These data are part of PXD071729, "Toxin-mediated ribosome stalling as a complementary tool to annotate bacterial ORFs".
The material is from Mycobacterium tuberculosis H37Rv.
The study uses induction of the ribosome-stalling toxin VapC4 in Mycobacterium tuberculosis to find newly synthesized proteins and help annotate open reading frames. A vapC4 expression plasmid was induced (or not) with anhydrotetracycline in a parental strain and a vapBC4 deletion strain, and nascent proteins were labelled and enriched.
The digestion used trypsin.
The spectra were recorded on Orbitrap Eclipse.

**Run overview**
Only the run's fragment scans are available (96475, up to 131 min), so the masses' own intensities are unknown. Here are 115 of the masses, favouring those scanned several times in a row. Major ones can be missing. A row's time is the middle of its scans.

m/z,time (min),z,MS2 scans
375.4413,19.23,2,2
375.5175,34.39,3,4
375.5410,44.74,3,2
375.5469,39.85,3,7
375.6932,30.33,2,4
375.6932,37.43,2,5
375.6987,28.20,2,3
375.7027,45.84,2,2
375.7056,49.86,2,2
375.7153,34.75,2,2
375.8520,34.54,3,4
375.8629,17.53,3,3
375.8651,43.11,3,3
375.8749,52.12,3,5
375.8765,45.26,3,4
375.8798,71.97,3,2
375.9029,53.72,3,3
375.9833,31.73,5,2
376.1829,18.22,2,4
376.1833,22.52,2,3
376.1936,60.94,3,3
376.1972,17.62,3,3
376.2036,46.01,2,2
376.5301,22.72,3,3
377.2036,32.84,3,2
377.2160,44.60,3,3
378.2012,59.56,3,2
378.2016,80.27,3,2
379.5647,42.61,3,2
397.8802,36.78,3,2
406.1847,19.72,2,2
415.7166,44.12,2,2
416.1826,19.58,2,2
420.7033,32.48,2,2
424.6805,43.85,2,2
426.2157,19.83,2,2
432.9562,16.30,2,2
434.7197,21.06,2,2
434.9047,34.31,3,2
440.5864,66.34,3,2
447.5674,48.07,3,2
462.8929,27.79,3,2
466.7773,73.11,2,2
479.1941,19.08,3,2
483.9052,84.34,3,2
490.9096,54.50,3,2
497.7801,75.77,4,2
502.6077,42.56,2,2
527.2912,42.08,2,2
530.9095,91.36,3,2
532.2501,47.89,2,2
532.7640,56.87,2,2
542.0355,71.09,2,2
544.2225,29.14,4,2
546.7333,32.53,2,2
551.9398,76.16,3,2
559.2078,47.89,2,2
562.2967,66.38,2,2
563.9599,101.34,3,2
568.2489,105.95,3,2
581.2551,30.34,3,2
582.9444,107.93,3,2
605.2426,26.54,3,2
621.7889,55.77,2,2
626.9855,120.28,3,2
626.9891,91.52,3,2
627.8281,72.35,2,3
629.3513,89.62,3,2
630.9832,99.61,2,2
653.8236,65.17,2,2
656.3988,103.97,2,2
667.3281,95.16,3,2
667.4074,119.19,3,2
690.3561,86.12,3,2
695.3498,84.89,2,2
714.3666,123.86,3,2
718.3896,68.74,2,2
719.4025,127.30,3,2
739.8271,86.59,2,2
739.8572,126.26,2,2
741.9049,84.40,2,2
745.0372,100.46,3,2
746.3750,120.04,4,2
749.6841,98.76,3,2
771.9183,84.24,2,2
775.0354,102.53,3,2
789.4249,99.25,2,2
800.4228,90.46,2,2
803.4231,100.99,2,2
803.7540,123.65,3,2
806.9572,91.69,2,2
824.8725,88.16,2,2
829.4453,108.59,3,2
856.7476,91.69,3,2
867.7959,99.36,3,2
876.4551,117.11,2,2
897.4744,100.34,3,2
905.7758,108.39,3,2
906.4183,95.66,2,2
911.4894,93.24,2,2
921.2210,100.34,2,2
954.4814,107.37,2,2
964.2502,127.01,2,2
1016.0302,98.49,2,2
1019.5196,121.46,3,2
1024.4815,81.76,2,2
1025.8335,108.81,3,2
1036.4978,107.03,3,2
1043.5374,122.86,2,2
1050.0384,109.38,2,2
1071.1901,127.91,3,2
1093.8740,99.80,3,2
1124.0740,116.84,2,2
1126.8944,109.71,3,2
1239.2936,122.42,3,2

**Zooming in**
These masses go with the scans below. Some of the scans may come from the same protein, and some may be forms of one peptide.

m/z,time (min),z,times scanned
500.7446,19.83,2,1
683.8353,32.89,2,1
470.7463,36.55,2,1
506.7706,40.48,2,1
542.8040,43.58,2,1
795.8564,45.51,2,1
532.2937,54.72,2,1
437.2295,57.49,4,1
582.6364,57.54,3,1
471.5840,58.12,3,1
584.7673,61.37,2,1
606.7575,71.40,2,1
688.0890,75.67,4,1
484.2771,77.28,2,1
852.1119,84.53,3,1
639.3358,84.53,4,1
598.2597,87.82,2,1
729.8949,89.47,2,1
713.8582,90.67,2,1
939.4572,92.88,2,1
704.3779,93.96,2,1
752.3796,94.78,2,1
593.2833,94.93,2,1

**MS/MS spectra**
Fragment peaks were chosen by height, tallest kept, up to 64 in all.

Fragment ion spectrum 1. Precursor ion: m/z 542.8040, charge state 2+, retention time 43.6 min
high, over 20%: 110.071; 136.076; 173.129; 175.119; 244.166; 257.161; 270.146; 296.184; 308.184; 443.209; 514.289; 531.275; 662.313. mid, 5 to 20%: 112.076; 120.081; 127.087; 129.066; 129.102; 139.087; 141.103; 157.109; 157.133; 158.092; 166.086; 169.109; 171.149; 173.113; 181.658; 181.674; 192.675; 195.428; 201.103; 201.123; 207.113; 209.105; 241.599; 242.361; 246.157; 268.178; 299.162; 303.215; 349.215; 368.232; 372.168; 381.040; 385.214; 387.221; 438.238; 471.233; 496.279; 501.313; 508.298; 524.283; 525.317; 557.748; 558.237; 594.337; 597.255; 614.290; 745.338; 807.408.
Identified fragments: none made
Leading candidate: not identified

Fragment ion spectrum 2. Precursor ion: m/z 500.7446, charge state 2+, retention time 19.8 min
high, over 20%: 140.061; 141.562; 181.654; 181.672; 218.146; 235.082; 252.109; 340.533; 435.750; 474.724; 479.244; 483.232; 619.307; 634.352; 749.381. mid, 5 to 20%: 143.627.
Identified fragments: 235.08 is b2-NH3, 252.11 is b2, 634.35 is y6, 749.38 is y7
Leading candidate: NHDTLSSAR (prob. 0.90)

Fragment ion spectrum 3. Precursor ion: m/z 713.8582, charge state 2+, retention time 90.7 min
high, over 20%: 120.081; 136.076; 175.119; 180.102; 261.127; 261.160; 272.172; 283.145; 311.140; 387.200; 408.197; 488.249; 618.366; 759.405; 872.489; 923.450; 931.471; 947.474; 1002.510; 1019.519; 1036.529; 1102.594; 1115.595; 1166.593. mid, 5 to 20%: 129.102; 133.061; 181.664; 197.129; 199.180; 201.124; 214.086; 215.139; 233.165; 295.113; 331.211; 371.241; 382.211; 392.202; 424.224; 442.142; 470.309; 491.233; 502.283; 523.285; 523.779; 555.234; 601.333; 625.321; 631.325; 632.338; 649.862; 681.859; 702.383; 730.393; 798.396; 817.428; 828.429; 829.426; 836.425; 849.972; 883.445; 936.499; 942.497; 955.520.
Identified fragments: 120.08 is Imm-F, 175.12 is y1, 197.13 is b2-CH4SO, 261.13 is b2, 387.20 is y3, 408.20 is b3, 488.25 is y4, 491.23 is b4-CH4SO, 555.23 is b4, 601.33 is y5, 681.86 is precursor-CH4SO++, 702.38 is y6, 759.41 is y7, 872.49 is y8, 955.52 is y9-CH4SO, 1019.52 is y9, 1102.59 is y10-CH4SO, 1166.59 is y10
Leading candidate: IM[+15.9949]FM[+15.9949]IGTLTPDR (prob. 0.99)
Probable second peptide in the scan: FYLANSVEMVPR [z=2] - 272.17 is y2, 311.14 is b2, 371.24 is y3, 424.22 is b3, 502.28 is y4, 631.33 is y5, 730.39 is y6, 817.43 is y7, 931.47 is y8, 1002.51 is y9, 1115.60 is y10

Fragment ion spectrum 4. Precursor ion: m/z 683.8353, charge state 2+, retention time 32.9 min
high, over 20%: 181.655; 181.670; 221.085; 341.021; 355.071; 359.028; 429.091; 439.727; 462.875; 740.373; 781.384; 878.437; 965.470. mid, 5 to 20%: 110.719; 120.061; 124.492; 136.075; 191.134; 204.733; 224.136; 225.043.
Identified fragments: 439.73 is y8++, 781.38 is y7, 878.44 is y8, 965.47 is y9
Leading candidate: TATQSPPEPAPDR (prob. 0.90)

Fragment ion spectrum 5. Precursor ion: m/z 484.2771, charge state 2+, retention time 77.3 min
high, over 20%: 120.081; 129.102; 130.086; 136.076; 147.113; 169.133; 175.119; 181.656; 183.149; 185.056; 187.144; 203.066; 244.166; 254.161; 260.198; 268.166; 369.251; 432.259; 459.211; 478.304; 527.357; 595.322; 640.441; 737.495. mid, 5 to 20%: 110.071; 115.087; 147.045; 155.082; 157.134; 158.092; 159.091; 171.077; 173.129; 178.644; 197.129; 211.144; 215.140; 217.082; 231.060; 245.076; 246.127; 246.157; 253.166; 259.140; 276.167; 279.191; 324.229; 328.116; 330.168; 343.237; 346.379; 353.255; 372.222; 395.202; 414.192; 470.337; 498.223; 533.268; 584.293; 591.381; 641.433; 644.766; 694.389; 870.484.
Identified fragments: 129.10 is y1-H2O, 130.09 is y1-NH3, 147.11 is y1, 203.07 is a2, 231.06 is b2, 260.20 is y2, 268.17 is internal-PLG, 324.23 is internal-PII, 328.12 is b3, 369.25 is y7++, 470.34 is y4, 478.30 is internal-PLGPI, 498.22 is b5, 527.36 is y5, 640.44 is y6, 737.50 is y7
Leading candidate: DDPLGPIIK (prob. 0.99)

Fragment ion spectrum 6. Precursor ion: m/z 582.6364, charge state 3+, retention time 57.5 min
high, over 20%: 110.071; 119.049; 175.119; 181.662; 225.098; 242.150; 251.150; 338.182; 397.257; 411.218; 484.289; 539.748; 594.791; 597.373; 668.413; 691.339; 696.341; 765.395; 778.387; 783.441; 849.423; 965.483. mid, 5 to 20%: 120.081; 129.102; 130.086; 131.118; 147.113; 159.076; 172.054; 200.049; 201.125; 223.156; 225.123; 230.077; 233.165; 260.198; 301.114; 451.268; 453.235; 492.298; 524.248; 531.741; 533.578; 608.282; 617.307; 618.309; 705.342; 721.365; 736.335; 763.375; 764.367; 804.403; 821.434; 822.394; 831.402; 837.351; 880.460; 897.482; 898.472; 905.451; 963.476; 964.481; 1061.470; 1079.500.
Identified fragments: 110.07 is Imm-H, 129.10 is y1-H2O, 130.09 is y1-NH3, 147.11 is y1, 201.13 is internal-IS, 223.16 is internal-LH-CO, 225.10 is internal-SH, 225.12 is b2-NH3, 230.08 is internal-ND, 242.15 is b2, 251.15 is internal-LH, 260.20 is y2, 301.11 is internal-AND, 338.18 is internal-ISH, 397.26 is y3, 451.27 is internal-ISHI, 484.29 is y4, 492.30 is b4, 539.75 is b11++, 597.37 is y5, 668.41 is y6, 696.34 is y14++, 721.37 is b7, 778.39 is b8, 783.44 is y7, 821.43 is a9, 849.42 is b9, 880.46 is y8-NH3, 897.48 is y8, 963.48 is b10, 1061.47 is b11-NH3
Leading candidate: LQLHGGDGANDAISHIK (prob. 0.99)

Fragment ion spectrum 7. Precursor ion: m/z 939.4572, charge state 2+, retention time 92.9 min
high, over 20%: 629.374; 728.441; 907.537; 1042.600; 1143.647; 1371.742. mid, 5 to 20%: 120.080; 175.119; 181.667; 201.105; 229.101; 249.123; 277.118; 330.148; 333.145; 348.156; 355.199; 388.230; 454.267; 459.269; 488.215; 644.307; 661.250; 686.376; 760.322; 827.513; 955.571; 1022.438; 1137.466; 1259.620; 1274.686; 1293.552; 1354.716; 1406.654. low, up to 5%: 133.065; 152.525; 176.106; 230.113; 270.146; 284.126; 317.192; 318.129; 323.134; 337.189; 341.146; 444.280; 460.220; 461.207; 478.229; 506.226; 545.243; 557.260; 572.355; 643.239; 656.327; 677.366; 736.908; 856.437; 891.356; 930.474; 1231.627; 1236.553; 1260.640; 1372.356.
Identified fragments: 120.08 is Imm-F, 175.12 is y1, 318.13 is y2-NH3, 355.20 is b4-H2O, 454.27 is b5-H2O, 1022.44 is y9, 1137.47 is y10, 1236.55 is y11, 1293.55 is y12, 1406.65 is y13
Leading candidate: AITSVLGVDGPDEAAFC[+57.0215]R (prob. 0.90)
Probable second peptide in the scan: FEAGTPMTSQVVGLAAAAR [z=2] - 277.12 is b2, 317.19 is y3, 348.16 is b3, 388.23 is y4, 459.27 is y5, 506.23 is b5, 572.36 is y6, 629.37 is y7, 728.44 is y8, 827.51 is y9, 955.57 is y10, 1042.60 is y11, 1143.65 is y12, 1274.69 is y13, 1371.74 is y14

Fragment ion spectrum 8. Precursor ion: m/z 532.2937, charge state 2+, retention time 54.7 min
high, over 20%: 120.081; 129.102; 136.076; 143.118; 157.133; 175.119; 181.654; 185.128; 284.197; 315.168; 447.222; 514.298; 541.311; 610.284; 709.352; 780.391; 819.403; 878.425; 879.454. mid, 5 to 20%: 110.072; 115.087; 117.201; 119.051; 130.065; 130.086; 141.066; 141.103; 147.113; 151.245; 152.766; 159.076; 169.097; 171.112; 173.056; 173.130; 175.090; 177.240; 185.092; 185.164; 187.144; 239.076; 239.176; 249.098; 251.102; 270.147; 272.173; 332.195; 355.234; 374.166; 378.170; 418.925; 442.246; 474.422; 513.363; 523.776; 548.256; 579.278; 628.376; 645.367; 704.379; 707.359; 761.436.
Identified fragments: 129.10 is y1-H2O, 130.09 is y1-NH3, 136.08 is Imm-Y, 143.12 is internal-VA-CO, 147.11 is y1, 157.13 is a2, 171.11 is internal-VA, 185.13 is b2, 284.20 is b3, 315.17 is y3-NH3, 332.20 is y3, 355.23 is b4, 378.17 is internal-VYD, 447.22 is y4, 523.78 is precursor-NH3++, 610.28 is y5, 709.35 is y6, 780.39 is y7, 879.45 is y8
Leading candidate: ALVAVYDQGK (prob. 0.99)

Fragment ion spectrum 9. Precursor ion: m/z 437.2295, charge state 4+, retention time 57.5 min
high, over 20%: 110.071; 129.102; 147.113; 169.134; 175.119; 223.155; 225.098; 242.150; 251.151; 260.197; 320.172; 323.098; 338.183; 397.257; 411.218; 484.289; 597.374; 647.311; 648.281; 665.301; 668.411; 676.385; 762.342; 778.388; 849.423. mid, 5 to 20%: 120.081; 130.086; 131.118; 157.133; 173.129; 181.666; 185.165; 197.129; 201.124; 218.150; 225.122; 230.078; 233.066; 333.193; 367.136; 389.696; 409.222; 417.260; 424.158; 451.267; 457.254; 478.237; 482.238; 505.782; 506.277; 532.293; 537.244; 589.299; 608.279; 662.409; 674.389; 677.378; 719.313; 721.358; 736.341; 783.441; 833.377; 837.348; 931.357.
The same neutral mass as scan 6, in a different charge state and at about the same time. The peaks in common include that scan's b9, y1, y2, y3, y4, y5, y6 and y7.
Identified fragments: 110.07 is Imm-H, 129.10 is y1-H2O, 130.09 is y1-NH3, 147.11 is y1, 225.12 is b2-NH3, 230.08 is internal-GGD, 242.15 is b2, 260.20 is y2, 320.17 is internal-ISH-H2O, 338.18 is internal-ISH, 367.14 is internal-HGGD, 389.70 is b8++, 397.26 is y3, 409.22 is internal-AISH, 451.27 is internal-ISHI, 482.24 is b10++, 484.29 is y4, 532.29 is b5-NH3, 597.37 is y5, 668.41 is y6, 721.36 is b7, 778.39 is b8, 783.44 is y7, 849.42 is b9
Leading candidate: LQLHGGDGANDAISHIK (prob. 0.99)

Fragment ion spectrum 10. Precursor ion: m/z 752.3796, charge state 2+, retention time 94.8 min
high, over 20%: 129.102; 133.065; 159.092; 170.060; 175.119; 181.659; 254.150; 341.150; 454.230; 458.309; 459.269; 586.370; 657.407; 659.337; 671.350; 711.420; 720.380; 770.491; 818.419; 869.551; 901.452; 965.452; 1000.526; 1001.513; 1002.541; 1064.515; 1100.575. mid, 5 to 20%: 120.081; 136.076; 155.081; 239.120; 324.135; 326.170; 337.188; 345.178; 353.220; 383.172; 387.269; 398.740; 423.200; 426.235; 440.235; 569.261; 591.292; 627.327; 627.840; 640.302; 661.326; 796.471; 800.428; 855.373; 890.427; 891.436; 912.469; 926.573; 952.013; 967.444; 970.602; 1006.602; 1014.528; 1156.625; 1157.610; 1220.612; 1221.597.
Identified fragments: 120.08 is Imm-F, 159.09 is Imm-W, 175.12 is y1, 254.15 is internal-PGV, 353.22 is internal-PGVV, 440.24 is b4, 459.27 is y5, 659.34 is y13++, 671.35 is y7, 720.38 is precursor-CH4SO++, 818.42 is y8, 901.45 is y9-CH4SO, 965.45 is y9, 1000.53 is y10-CH4SO, 1064.52 is y10, 1220.61 is y12
Leading candidate: WPGVVM[+15.9949]FPDAGGVR (prob. 0.90)

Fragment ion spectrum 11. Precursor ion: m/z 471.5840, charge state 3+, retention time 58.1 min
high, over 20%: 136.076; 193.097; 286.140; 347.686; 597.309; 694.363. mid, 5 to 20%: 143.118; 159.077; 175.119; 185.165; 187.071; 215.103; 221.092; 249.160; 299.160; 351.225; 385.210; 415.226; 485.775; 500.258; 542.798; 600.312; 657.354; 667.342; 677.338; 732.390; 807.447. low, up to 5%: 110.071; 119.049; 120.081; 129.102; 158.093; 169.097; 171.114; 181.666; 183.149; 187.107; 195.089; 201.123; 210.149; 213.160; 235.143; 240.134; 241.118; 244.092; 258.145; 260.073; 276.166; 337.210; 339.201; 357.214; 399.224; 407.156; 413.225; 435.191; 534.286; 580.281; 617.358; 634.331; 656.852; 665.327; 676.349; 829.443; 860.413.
Identified fragments: none made
Leading candidate: unassigned
Seems to contain ions of: GYVDAVIPPSHTR [z=3] - 175.12 is y1, 221.09 is b2, 276.17 is y2, 413.23 is y3, 500.26 is y4, 597.31 is y5, 694.36 is y6, 807.45 is y7

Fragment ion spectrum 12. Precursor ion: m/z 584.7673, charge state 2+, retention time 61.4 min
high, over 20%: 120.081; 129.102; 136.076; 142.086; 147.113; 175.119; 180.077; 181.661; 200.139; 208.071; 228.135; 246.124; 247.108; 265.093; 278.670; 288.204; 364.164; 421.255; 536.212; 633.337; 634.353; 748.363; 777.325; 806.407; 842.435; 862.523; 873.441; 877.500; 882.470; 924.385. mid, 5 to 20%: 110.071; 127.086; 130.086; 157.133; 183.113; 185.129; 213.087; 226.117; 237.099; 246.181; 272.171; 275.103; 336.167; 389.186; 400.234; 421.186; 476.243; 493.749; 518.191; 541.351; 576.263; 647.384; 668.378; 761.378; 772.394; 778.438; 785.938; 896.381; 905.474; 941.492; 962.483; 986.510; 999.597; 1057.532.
Identified fragments: 120.08 is Imm-F, 136.08 is Imm-Y, 175.12 is y1, 275.10 is b2-NH3, 421.26 is y3, 518.19 is b4-H2O, 576.26 is precursor-NH3++, 633.34 is y5, 748.36 is y6
Leading candidate: QYEDPDVFR (prob. 0.98)

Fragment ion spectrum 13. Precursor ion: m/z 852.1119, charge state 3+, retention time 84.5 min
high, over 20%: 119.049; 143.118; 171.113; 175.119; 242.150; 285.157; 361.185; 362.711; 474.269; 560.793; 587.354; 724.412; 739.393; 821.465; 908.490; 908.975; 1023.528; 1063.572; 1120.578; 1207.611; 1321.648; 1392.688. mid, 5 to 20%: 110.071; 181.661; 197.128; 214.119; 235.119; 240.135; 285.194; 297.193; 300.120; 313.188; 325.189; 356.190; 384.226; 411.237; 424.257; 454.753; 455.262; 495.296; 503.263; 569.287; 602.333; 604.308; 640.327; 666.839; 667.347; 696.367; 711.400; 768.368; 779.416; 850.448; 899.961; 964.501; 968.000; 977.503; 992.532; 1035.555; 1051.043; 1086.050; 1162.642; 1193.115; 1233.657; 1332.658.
Identified fragments: 110.07 is Imm-H, 143.12 is a2, 171.11 is b2, 175.12 is y1, 214.12 is internal-AAA, 235.12 is internal-HP, 242.15 is b3, 285.16 is internal-VAN, 285.19 is a4, 300.12 is internal-SPD, 313.19 is b4, 325.19 is internal-PGGL, 361.19 is y3, 362.71 is y6++, 384.23 is b5, 411.24 is y7++, 424.26 is internal-PGGLV, 454.75 is y8++, 455.26 is b6, 474.27 is y4, 495.30 is internal-PGGLVA, 503.26 is y9-H2O++, 560.79 is y10++, 587.35 is y5, 602.33 is b7, 604.31 is y11++, 711.40 is a8, 724.41 is y6, 739.39 is b8, 821.47 is y7, 899.96 is y18-NH3++, 908.49 is y8, 968.00 is y19-H2O++, 1023.53 is y9, 1063.57 is b12, 1086.05 is y21++, 1120.58 is y10, 1162.64 is b13, 1207.61 is y11, 1321.65 is y12, 1392.69 is y13
Leading candidate: VAAAAAFHPGGLVANSPDSPHLLADR (prob. 0.99)

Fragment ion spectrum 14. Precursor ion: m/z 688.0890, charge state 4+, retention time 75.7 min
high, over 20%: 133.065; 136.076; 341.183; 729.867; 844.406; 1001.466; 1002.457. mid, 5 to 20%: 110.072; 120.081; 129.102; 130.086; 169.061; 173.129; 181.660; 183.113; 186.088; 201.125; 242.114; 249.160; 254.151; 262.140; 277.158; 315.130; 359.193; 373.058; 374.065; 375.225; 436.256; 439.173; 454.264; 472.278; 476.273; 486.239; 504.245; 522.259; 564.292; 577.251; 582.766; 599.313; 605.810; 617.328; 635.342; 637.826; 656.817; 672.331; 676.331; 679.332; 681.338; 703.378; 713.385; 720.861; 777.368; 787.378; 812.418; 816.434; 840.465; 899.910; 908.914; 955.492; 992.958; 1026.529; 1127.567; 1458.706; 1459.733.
Identified fragments: 110.07 is Imm-H, 120.08 is Imm-F, 129.10 is y1-H2O, 130.09 is y1-NH3, 136.08 is Imm-Y, 173.13 is a2, 183.11 is b2-H2O, 186.09 is internal-GGA, 201.13 is b2, 249.16 is internal-YI-CO, 254.15 is b3-H2O, 262.14 is y2, 277.16 is internal-YI, 315.13 is internal-AEN, 359.19 is internal-SATV, 375.23 is y3, 454.26 is b5-H2O, 472.28 is b5, 504.25 is internal-PSFTA, 564.29 is y10++, 617.33 is b6-H2O, 635.34 is b6, 637.83 is y11++, 672.33 is y12-H2O++, 681.34 is y12++, 720.86 is y13-H2O++, 729.87 is y13++, 787.38 is y14++, 840.47 is y7, 844.41 is y15++, 899.91 is y16-H2O++, 908.91 is y16++, 955.49 is y8, 992.96 is y19-NH3++, 1001.47 is y19++, 1026.53 is y9, 1127.57 is y10, 1458.71 is y13
Leading candidate: ISATVYIGGAENDPSFTADHAEKLDK (prob. 0.99)

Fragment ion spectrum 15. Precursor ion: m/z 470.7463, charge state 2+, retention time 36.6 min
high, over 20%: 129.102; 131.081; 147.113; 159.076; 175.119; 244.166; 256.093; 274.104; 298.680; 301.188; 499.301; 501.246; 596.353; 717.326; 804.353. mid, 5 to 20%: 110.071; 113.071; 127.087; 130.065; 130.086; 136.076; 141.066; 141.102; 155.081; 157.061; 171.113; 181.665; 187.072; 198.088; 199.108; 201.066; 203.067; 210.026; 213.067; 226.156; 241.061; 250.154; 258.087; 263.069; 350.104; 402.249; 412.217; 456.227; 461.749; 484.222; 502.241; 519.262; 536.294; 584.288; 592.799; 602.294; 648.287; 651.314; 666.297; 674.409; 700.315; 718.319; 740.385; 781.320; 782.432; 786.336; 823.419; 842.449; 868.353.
Identified fragments: 131.08 is a2, 141.07 is b2-H2O, 159.08 is b2, 175.12 is y1, 198.09 is b3-H2O, 250.15 is y5++, 298.68 is y6++, 402.25 is y4, 499.30 is y5, 596.35 is y6
Leading candidate: GTGEPPGIGR (prob. 0.65); alternatively GTGEPPGLGR (prob. 0.35)
The sequence fits with Ile and with Leu.

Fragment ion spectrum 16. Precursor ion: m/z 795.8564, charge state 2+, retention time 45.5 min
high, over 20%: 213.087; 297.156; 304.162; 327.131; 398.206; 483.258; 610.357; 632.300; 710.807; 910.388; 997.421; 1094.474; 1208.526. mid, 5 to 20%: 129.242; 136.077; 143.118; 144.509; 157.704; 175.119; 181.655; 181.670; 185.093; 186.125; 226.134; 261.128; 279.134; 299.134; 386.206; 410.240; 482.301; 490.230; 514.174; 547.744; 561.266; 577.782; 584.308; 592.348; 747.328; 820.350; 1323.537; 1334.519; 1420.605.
Identified fragments: 136.08 is Imm-Y, 143.12 is a2, 175.12 is y1, 185.09 is internal-PS, 213.09 is internal-PD, 299.13 is internal-NPS, 304.16 is y2, 327.13 is internal-PDN, 490.23 is y4, 547.74 is y10++, 561.27 is y5, 632.30 is y6, 710.81 is y13++, 747.33 is y7, 910.39 is y8, 997.42 is y9, 1094.47 is y10, 1208.53 is y11, 1323.54 is y12, 1420.61 is y13
Leading candidate: AVPDNPSYDAAADER (prob. 0.99)

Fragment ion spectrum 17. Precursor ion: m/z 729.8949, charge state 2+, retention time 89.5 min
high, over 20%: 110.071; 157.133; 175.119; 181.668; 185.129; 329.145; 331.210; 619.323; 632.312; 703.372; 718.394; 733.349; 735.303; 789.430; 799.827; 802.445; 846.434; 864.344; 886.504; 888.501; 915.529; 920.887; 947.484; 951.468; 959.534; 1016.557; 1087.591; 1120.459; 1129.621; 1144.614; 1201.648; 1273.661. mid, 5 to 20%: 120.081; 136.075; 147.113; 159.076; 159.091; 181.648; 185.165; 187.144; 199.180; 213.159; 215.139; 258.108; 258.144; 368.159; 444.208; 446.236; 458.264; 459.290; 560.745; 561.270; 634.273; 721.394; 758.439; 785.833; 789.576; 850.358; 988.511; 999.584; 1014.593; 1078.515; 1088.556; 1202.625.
Identified fragments: 147.11 is y1, 159.08 is b2, 258.14 is b3, 459.29 is y4, 758.44 is y7, 886.50 is y8, 999.58 is y9, 1201.65 is y11
Leading candidate: TGVSDIQEAVAQIK (prob. 0.90)
Probable second peptide in the scan: IAEGAGAVAVMALER [z=2] - 175.12 is y1, 185.13 is b2, 619.32 is y5, 718.39 is y6, 789.43 is y7, 888.50 is y8, 959.53 is y9, 1016.56 is y10, 1087.59 is y11, 1144.61 is y12, 1273.66 is y13

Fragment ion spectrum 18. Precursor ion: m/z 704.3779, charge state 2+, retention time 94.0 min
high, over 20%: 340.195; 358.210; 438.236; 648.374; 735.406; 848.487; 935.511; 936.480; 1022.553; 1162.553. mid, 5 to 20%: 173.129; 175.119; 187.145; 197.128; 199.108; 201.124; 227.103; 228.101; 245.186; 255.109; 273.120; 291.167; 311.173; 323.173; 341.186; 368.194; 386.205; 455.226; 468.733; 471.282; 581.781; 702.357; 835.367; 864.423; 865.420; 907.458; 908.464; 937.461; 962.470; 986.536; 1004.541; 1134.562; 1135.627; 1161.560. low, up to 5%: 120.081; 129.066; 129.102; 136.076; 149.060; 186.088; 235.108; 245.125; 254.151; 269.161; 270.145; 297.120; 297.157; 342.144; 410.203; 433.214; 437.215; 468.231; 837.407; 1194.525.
Identified fragments: 120.08 is Imm-F, 129.07 is b2, 129.10 is y1-H2O, 173.13 is internal-SL-CO, 186.09 is b3, 201.12 is internal-SL, 245.13 is a4, 255.11 is b4-H2O, 273.12 is b4, 291.17 is y3, 358.21 is a5, 368.19 is b5-H2O, 386.21 is b5, 438.24 is y4, 455.23 is b6-H2O, 648.37 is y6, 735.41 is y7, 848.49 is y8, 935.51 is y9, 1004.54 is y10-H2O, 1022.55 is y10, 1135.63 is y11
Leading candidate: AGGSLSSLSPLFGSK (prob. 0.99)

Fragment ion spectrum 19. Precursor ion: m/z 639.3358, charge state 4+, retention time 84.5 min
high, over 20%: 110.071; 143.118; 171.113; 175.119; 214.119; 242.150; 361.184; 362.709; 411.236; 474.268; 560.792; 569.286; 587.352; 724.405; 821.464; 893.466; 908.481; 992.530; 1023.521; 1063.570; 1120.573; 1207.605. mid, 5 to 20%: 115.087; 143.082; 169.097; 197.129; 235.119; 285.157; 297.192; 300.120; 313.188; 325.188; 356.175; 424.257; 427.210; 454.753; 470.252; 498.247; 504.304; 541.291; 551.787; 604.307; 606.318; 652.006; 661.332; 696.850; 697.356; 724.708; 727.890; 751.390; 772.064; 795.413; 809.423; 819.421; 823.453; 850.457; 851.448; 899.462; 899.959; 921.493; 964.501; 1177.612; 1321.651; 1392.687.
The same neutral mass as scan 13, at another charge and at about the same time. The peaks in common include that scan's y8++, y9, y10, y10++, y11, y11++, y12 and y13.
Identified fragments: 110.07 is Imm-H, 115.09 is internal-AA-CO, 143.08 is internal-AA, 143.12 is a2, 171.11 is b2, 175.12 is y1, 214.12 is internal-AAA, 235.12 is internal-HP, 242.15 is b3, 285.16 is internal-VAN, 300.12 is internal-SPD, 313.19 is b4, 325.19 is internal-PGGL, 356.18 is internal-AFH, 361.18 is y3, 362.71 is y6++, 411.24 is y7++, 424.26 is internal-PGGLV, 427.21 is internal-AAFH, 454.75 is y8++, 474.27 is y4, 551.79 is y10-H2O++, 560.79 is y10++, 587.35 is y5, 604.31 is y11++, 661.33 is y12++, 696.85 is y13++, 697.36 is y13++ isotope, 724.41 is y6, 795.41 is y24+++, 821.46 is y7, 893.47 is b10, 899.46 is y18-H2O++, 899.96 is y18-NH3++, 1023.52 is y9, 1063.57 is b12, 1120.57 is y10, 1207.61 is y11, 1321.65 is y12, 1392.69 is y13
Leading candidate: VAAAAAFHPGGLVANSPDSPHLLADR (prob. 0.99)

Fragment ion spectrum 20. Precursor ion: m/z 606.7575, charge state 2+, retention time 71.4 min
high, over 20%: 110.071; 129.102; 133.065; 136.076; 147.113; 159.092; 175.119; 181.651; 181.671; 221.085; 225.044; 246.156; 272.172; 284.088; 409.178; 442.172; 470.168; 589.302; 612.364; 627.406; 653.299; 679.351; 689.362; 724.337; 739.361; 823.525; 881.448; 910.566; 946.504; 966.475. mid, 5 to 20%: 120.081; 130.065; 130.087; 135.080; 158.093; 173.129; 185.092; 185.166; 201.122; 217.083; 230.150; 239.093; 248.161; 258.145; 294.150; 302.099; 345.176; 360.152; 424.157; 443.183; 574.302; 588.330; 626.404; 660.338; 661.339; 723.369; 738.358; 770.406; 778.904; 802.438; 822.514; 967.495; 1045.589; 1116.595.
Identified fragments: 120.08 is Imm-F, 129.10 is y1-H2O, 130.09 is y1-NH3, 147.11 is y1, 159.09 is Imm-W, 230.15 is y2-CH4SO, 284.09 is b3-H2O, 294.15 is y2, 302.10 is b3, 345.18 is y3-CH4SO, 409.18 is y3, 470.17 is b4-H2O, 589.30 is y5-CH4SO, 653.30 is y5, 660.34 is y6-CH4SO, 661.34 is y6-CH4SO isotope, 724.34 is y6
Leading candidate: EGDWAPFDM[+15.9949]K via the M+1 peak (prob. 0.99)

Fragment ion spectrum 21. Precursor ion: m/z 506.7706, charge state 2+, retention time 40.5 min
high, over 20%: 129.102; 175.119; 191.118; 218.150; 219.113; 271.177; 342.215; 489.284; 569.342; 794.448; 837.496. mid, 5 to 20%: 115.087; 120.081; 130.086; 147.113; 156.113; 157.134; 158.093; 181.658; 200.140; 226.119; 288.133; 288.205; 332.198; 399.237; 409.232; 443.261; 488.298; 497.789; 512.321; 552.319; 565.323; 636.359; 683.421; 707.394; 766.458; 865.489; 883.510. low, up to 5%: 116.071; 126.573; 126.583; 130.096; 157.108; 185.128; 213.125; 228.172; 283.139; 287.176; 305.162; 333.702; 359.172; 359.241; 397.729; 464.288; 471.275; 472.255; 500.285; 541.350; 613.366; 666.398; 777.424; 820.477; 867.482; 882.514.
Identified fragments: 120.08 is Imm-F, 157.11 is y1-H2O, 158.09 is y1-NH3, 175.12 is y1, 191.12 is a2, 219.11 is b2, 288.13 is b3-H2O, 359.17 is b4-H2O, 409.23 is y3, 565.32 is y5, 636.36 is y6, 707.39 is y7
Leading candidate: AFSAAGVPHR (prob. 0.99)
Probable second peptide in the scan: RLELGPQAK [z=2] - 147.11 is y1, 218.15 is y2, 399.24 is b3, 443.26 is y4, 500.29 is y5, 512.32 is b4, 569.34 is b5, 613.37 is y6, 666.40 is b6, 865.49 is b8

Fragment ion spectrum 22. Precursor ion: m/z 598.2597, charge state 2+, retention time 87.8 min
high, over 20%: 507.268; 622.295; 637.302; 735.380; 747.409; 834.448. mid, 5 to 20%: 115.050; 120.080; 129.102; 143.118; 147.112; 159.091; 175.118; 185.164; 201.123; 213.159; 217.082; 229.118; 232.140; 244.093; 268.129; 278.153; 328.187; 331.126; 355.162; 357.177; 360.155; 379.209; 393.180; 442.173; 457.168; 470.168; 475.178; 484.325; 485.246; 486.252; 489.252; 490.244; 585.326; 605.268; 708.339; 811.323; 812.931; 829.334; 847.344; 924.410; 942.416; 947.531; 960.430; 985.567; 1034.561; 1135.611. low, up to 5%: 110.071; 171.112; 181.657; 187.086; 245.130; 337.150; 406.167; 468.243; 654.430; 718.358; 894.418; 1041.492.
Identified fragments: 120.08 is Imm-F, 129.10 is y1-H2O, 147.11 is y1, 159.09 is Imm-W, 278.15 is y2, 393.18 is y3, 470.17 is b4-H2O, 637.30 is y5, 708.34 is y6, 894.42 is y7
Leading candidate: EGDWAPFDMK (prob. 0.90)
Probable second peptide in the scan: GGESGSPSTSLVLDQFGR [z=3] - 115.05 is b2, 175.12 is y1, 232.14 is y2, 244.09 is b3, 331.13 is b4, 379.21 is y3, 475.18 is b6, 507.27 is y4, 622.30 is y5, 735.38 is y6, 834.45 is y7, 847.34 is b10, 947.53 is y8, 960.43 is b11, 1034.56 is y9, 1135.61 is y10

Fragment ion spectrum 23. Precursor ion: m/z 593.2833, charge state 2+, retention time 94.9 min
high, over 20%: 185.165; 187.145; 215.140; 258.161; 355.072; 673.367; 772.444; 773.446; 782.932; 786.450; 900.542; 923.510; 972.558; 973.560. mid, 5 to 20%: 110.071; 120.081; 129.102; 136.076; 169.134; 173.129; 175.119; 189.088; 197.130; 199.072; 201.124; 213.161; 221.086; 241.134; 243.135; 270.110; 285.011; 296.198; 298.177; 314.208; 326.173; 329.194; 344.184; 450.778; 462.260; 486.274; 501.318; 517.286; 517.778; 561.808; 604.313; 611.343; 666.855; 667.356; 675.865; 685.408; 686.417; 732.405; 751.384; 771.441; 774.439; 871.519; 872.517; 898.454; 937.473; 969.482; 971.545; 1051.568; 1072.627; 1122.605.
Identified fragments: 120.08 is Imm-F, 129.10 is y1-H2O, 189.09 is a2, 199.07 is b2-H2O, 270.11 is b3-H2O, 604.31 is y5, 751.38 is y6, 898.45 is y7, 969.48 is y8
Leading candidate: DTAFFWDGVK (prob. 0.90)
Probable second peptide in the scan: TLTLEVAQHLGDNLVR [z=3] - 175.12 is y1, 215.14 is b2, 501.32 is y4, 673.37 is y6, 786.45 is y7, 923.51 is y8, 1051.57 is y9, 1122.61 is y10

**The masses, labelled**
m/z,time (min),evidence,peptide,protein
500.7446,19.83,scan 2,NHDTLSSAR,cyp128
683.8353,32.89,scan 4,TATQSPPEPAPDR,cyp128
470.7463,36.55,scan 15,GTGEPPGIGR (I or L uncertain),cut3 (or a close relative)
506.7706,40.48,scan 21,AFSAAGVPHR,Probable alanine rich hydrolase (I6XF92)
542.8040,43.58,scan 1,not assigned,-
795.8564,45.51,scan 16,AVPDNPSYDAAADER,Probable alanine rich hydrolase (I6XF92)
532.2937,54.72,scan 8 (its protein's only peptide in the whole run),ALVAVYDQGK,pknL (rests on one peptide)
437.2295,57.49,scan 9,LQLHGGDGANDAISHIK,cut3
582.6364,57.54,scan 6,LQLHGGDGANDAISHIK,cut3
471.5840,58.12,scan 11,not assigned,-
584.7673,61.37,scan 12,QYEDPDVFR,cyp128
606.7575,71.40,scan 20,EGDWAPFDM[+15.9949]K via the M+1 peak,Probable alanine rich hydrolase (I6XF92)
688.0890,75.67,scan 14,ISATVYIGGAENDPSFTADHAEKLDK,Probable alanine rich hydrolase (I6XF92)
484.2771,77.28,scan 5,DDPLGPIIK,chsH2
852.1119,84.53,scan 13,VAAAAAFHPGGLVANSPDSPHLLADR,Probable alanine rich hydrolase (I6XF92)
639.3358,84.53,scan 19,VAAAAAFHPGGLVANSPDSPHLLADR,Probable alanine rich hydrolase (I6XF92)
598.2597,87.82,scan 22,EGDWAPFDMK,Probable alanine rich hydrolase (I6XF92)
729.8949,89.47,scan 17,TGVSDIQEAVAQIK,chsH2
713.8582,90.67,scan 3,IM[+15.9949]FM[+15.9949]IGTLTPDR,Probable alanine rich hydrolase (I6XF92)
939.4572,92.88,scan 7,AITSVLGVDGPDEAAFC[+57.0215]R,cyp128
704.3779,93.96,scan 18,AGGSLSSLSPLFGSK,cut3
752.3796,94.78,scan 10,WPGVVM[+15.9949]FPDAGGVR,Probable alanine rich hydrolase (I6XF92)
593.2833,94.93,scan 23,DTAFFWDGVK,chsH2

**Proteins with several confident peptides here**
- Scans 2, 4, 7 and 12: 4 peptides of Beta-dihydromenaquinone-9 omega-hydroxylase (cyp128, P9WPN7). These scans cover residues 2-14, 149-157, 231-248 and 409-417 of its 489 residues.
- Scans 3, 10, 13, 14, 16, 19, 20, 21 and 22: 7 peptides of Probable alanine rich hydrolase (Rv2765, I6XF92). These scans cover residues 28-41, 67-76, 88-99, 145-206 and 217-231 of its 245 residues.
- Scans 5, 17 and 23: 3 peptides of 3-oxo-4,17-pregnadiene-20-carboxyl-CoA hydratase alpha subunit (chsH2, I6YGF8). These scans cover residues 2-15, 84-92 and 193-202 of its 311 residues.
- Scans 6, 9, 15 and 18: 3 peptides of Probable carboxylesterase Culp3 (cut3, P9WP39). These scans cover residues 54-63, 92-108 and 169-183 of its 262 residues. 1 of the peptides could also come from a close relative.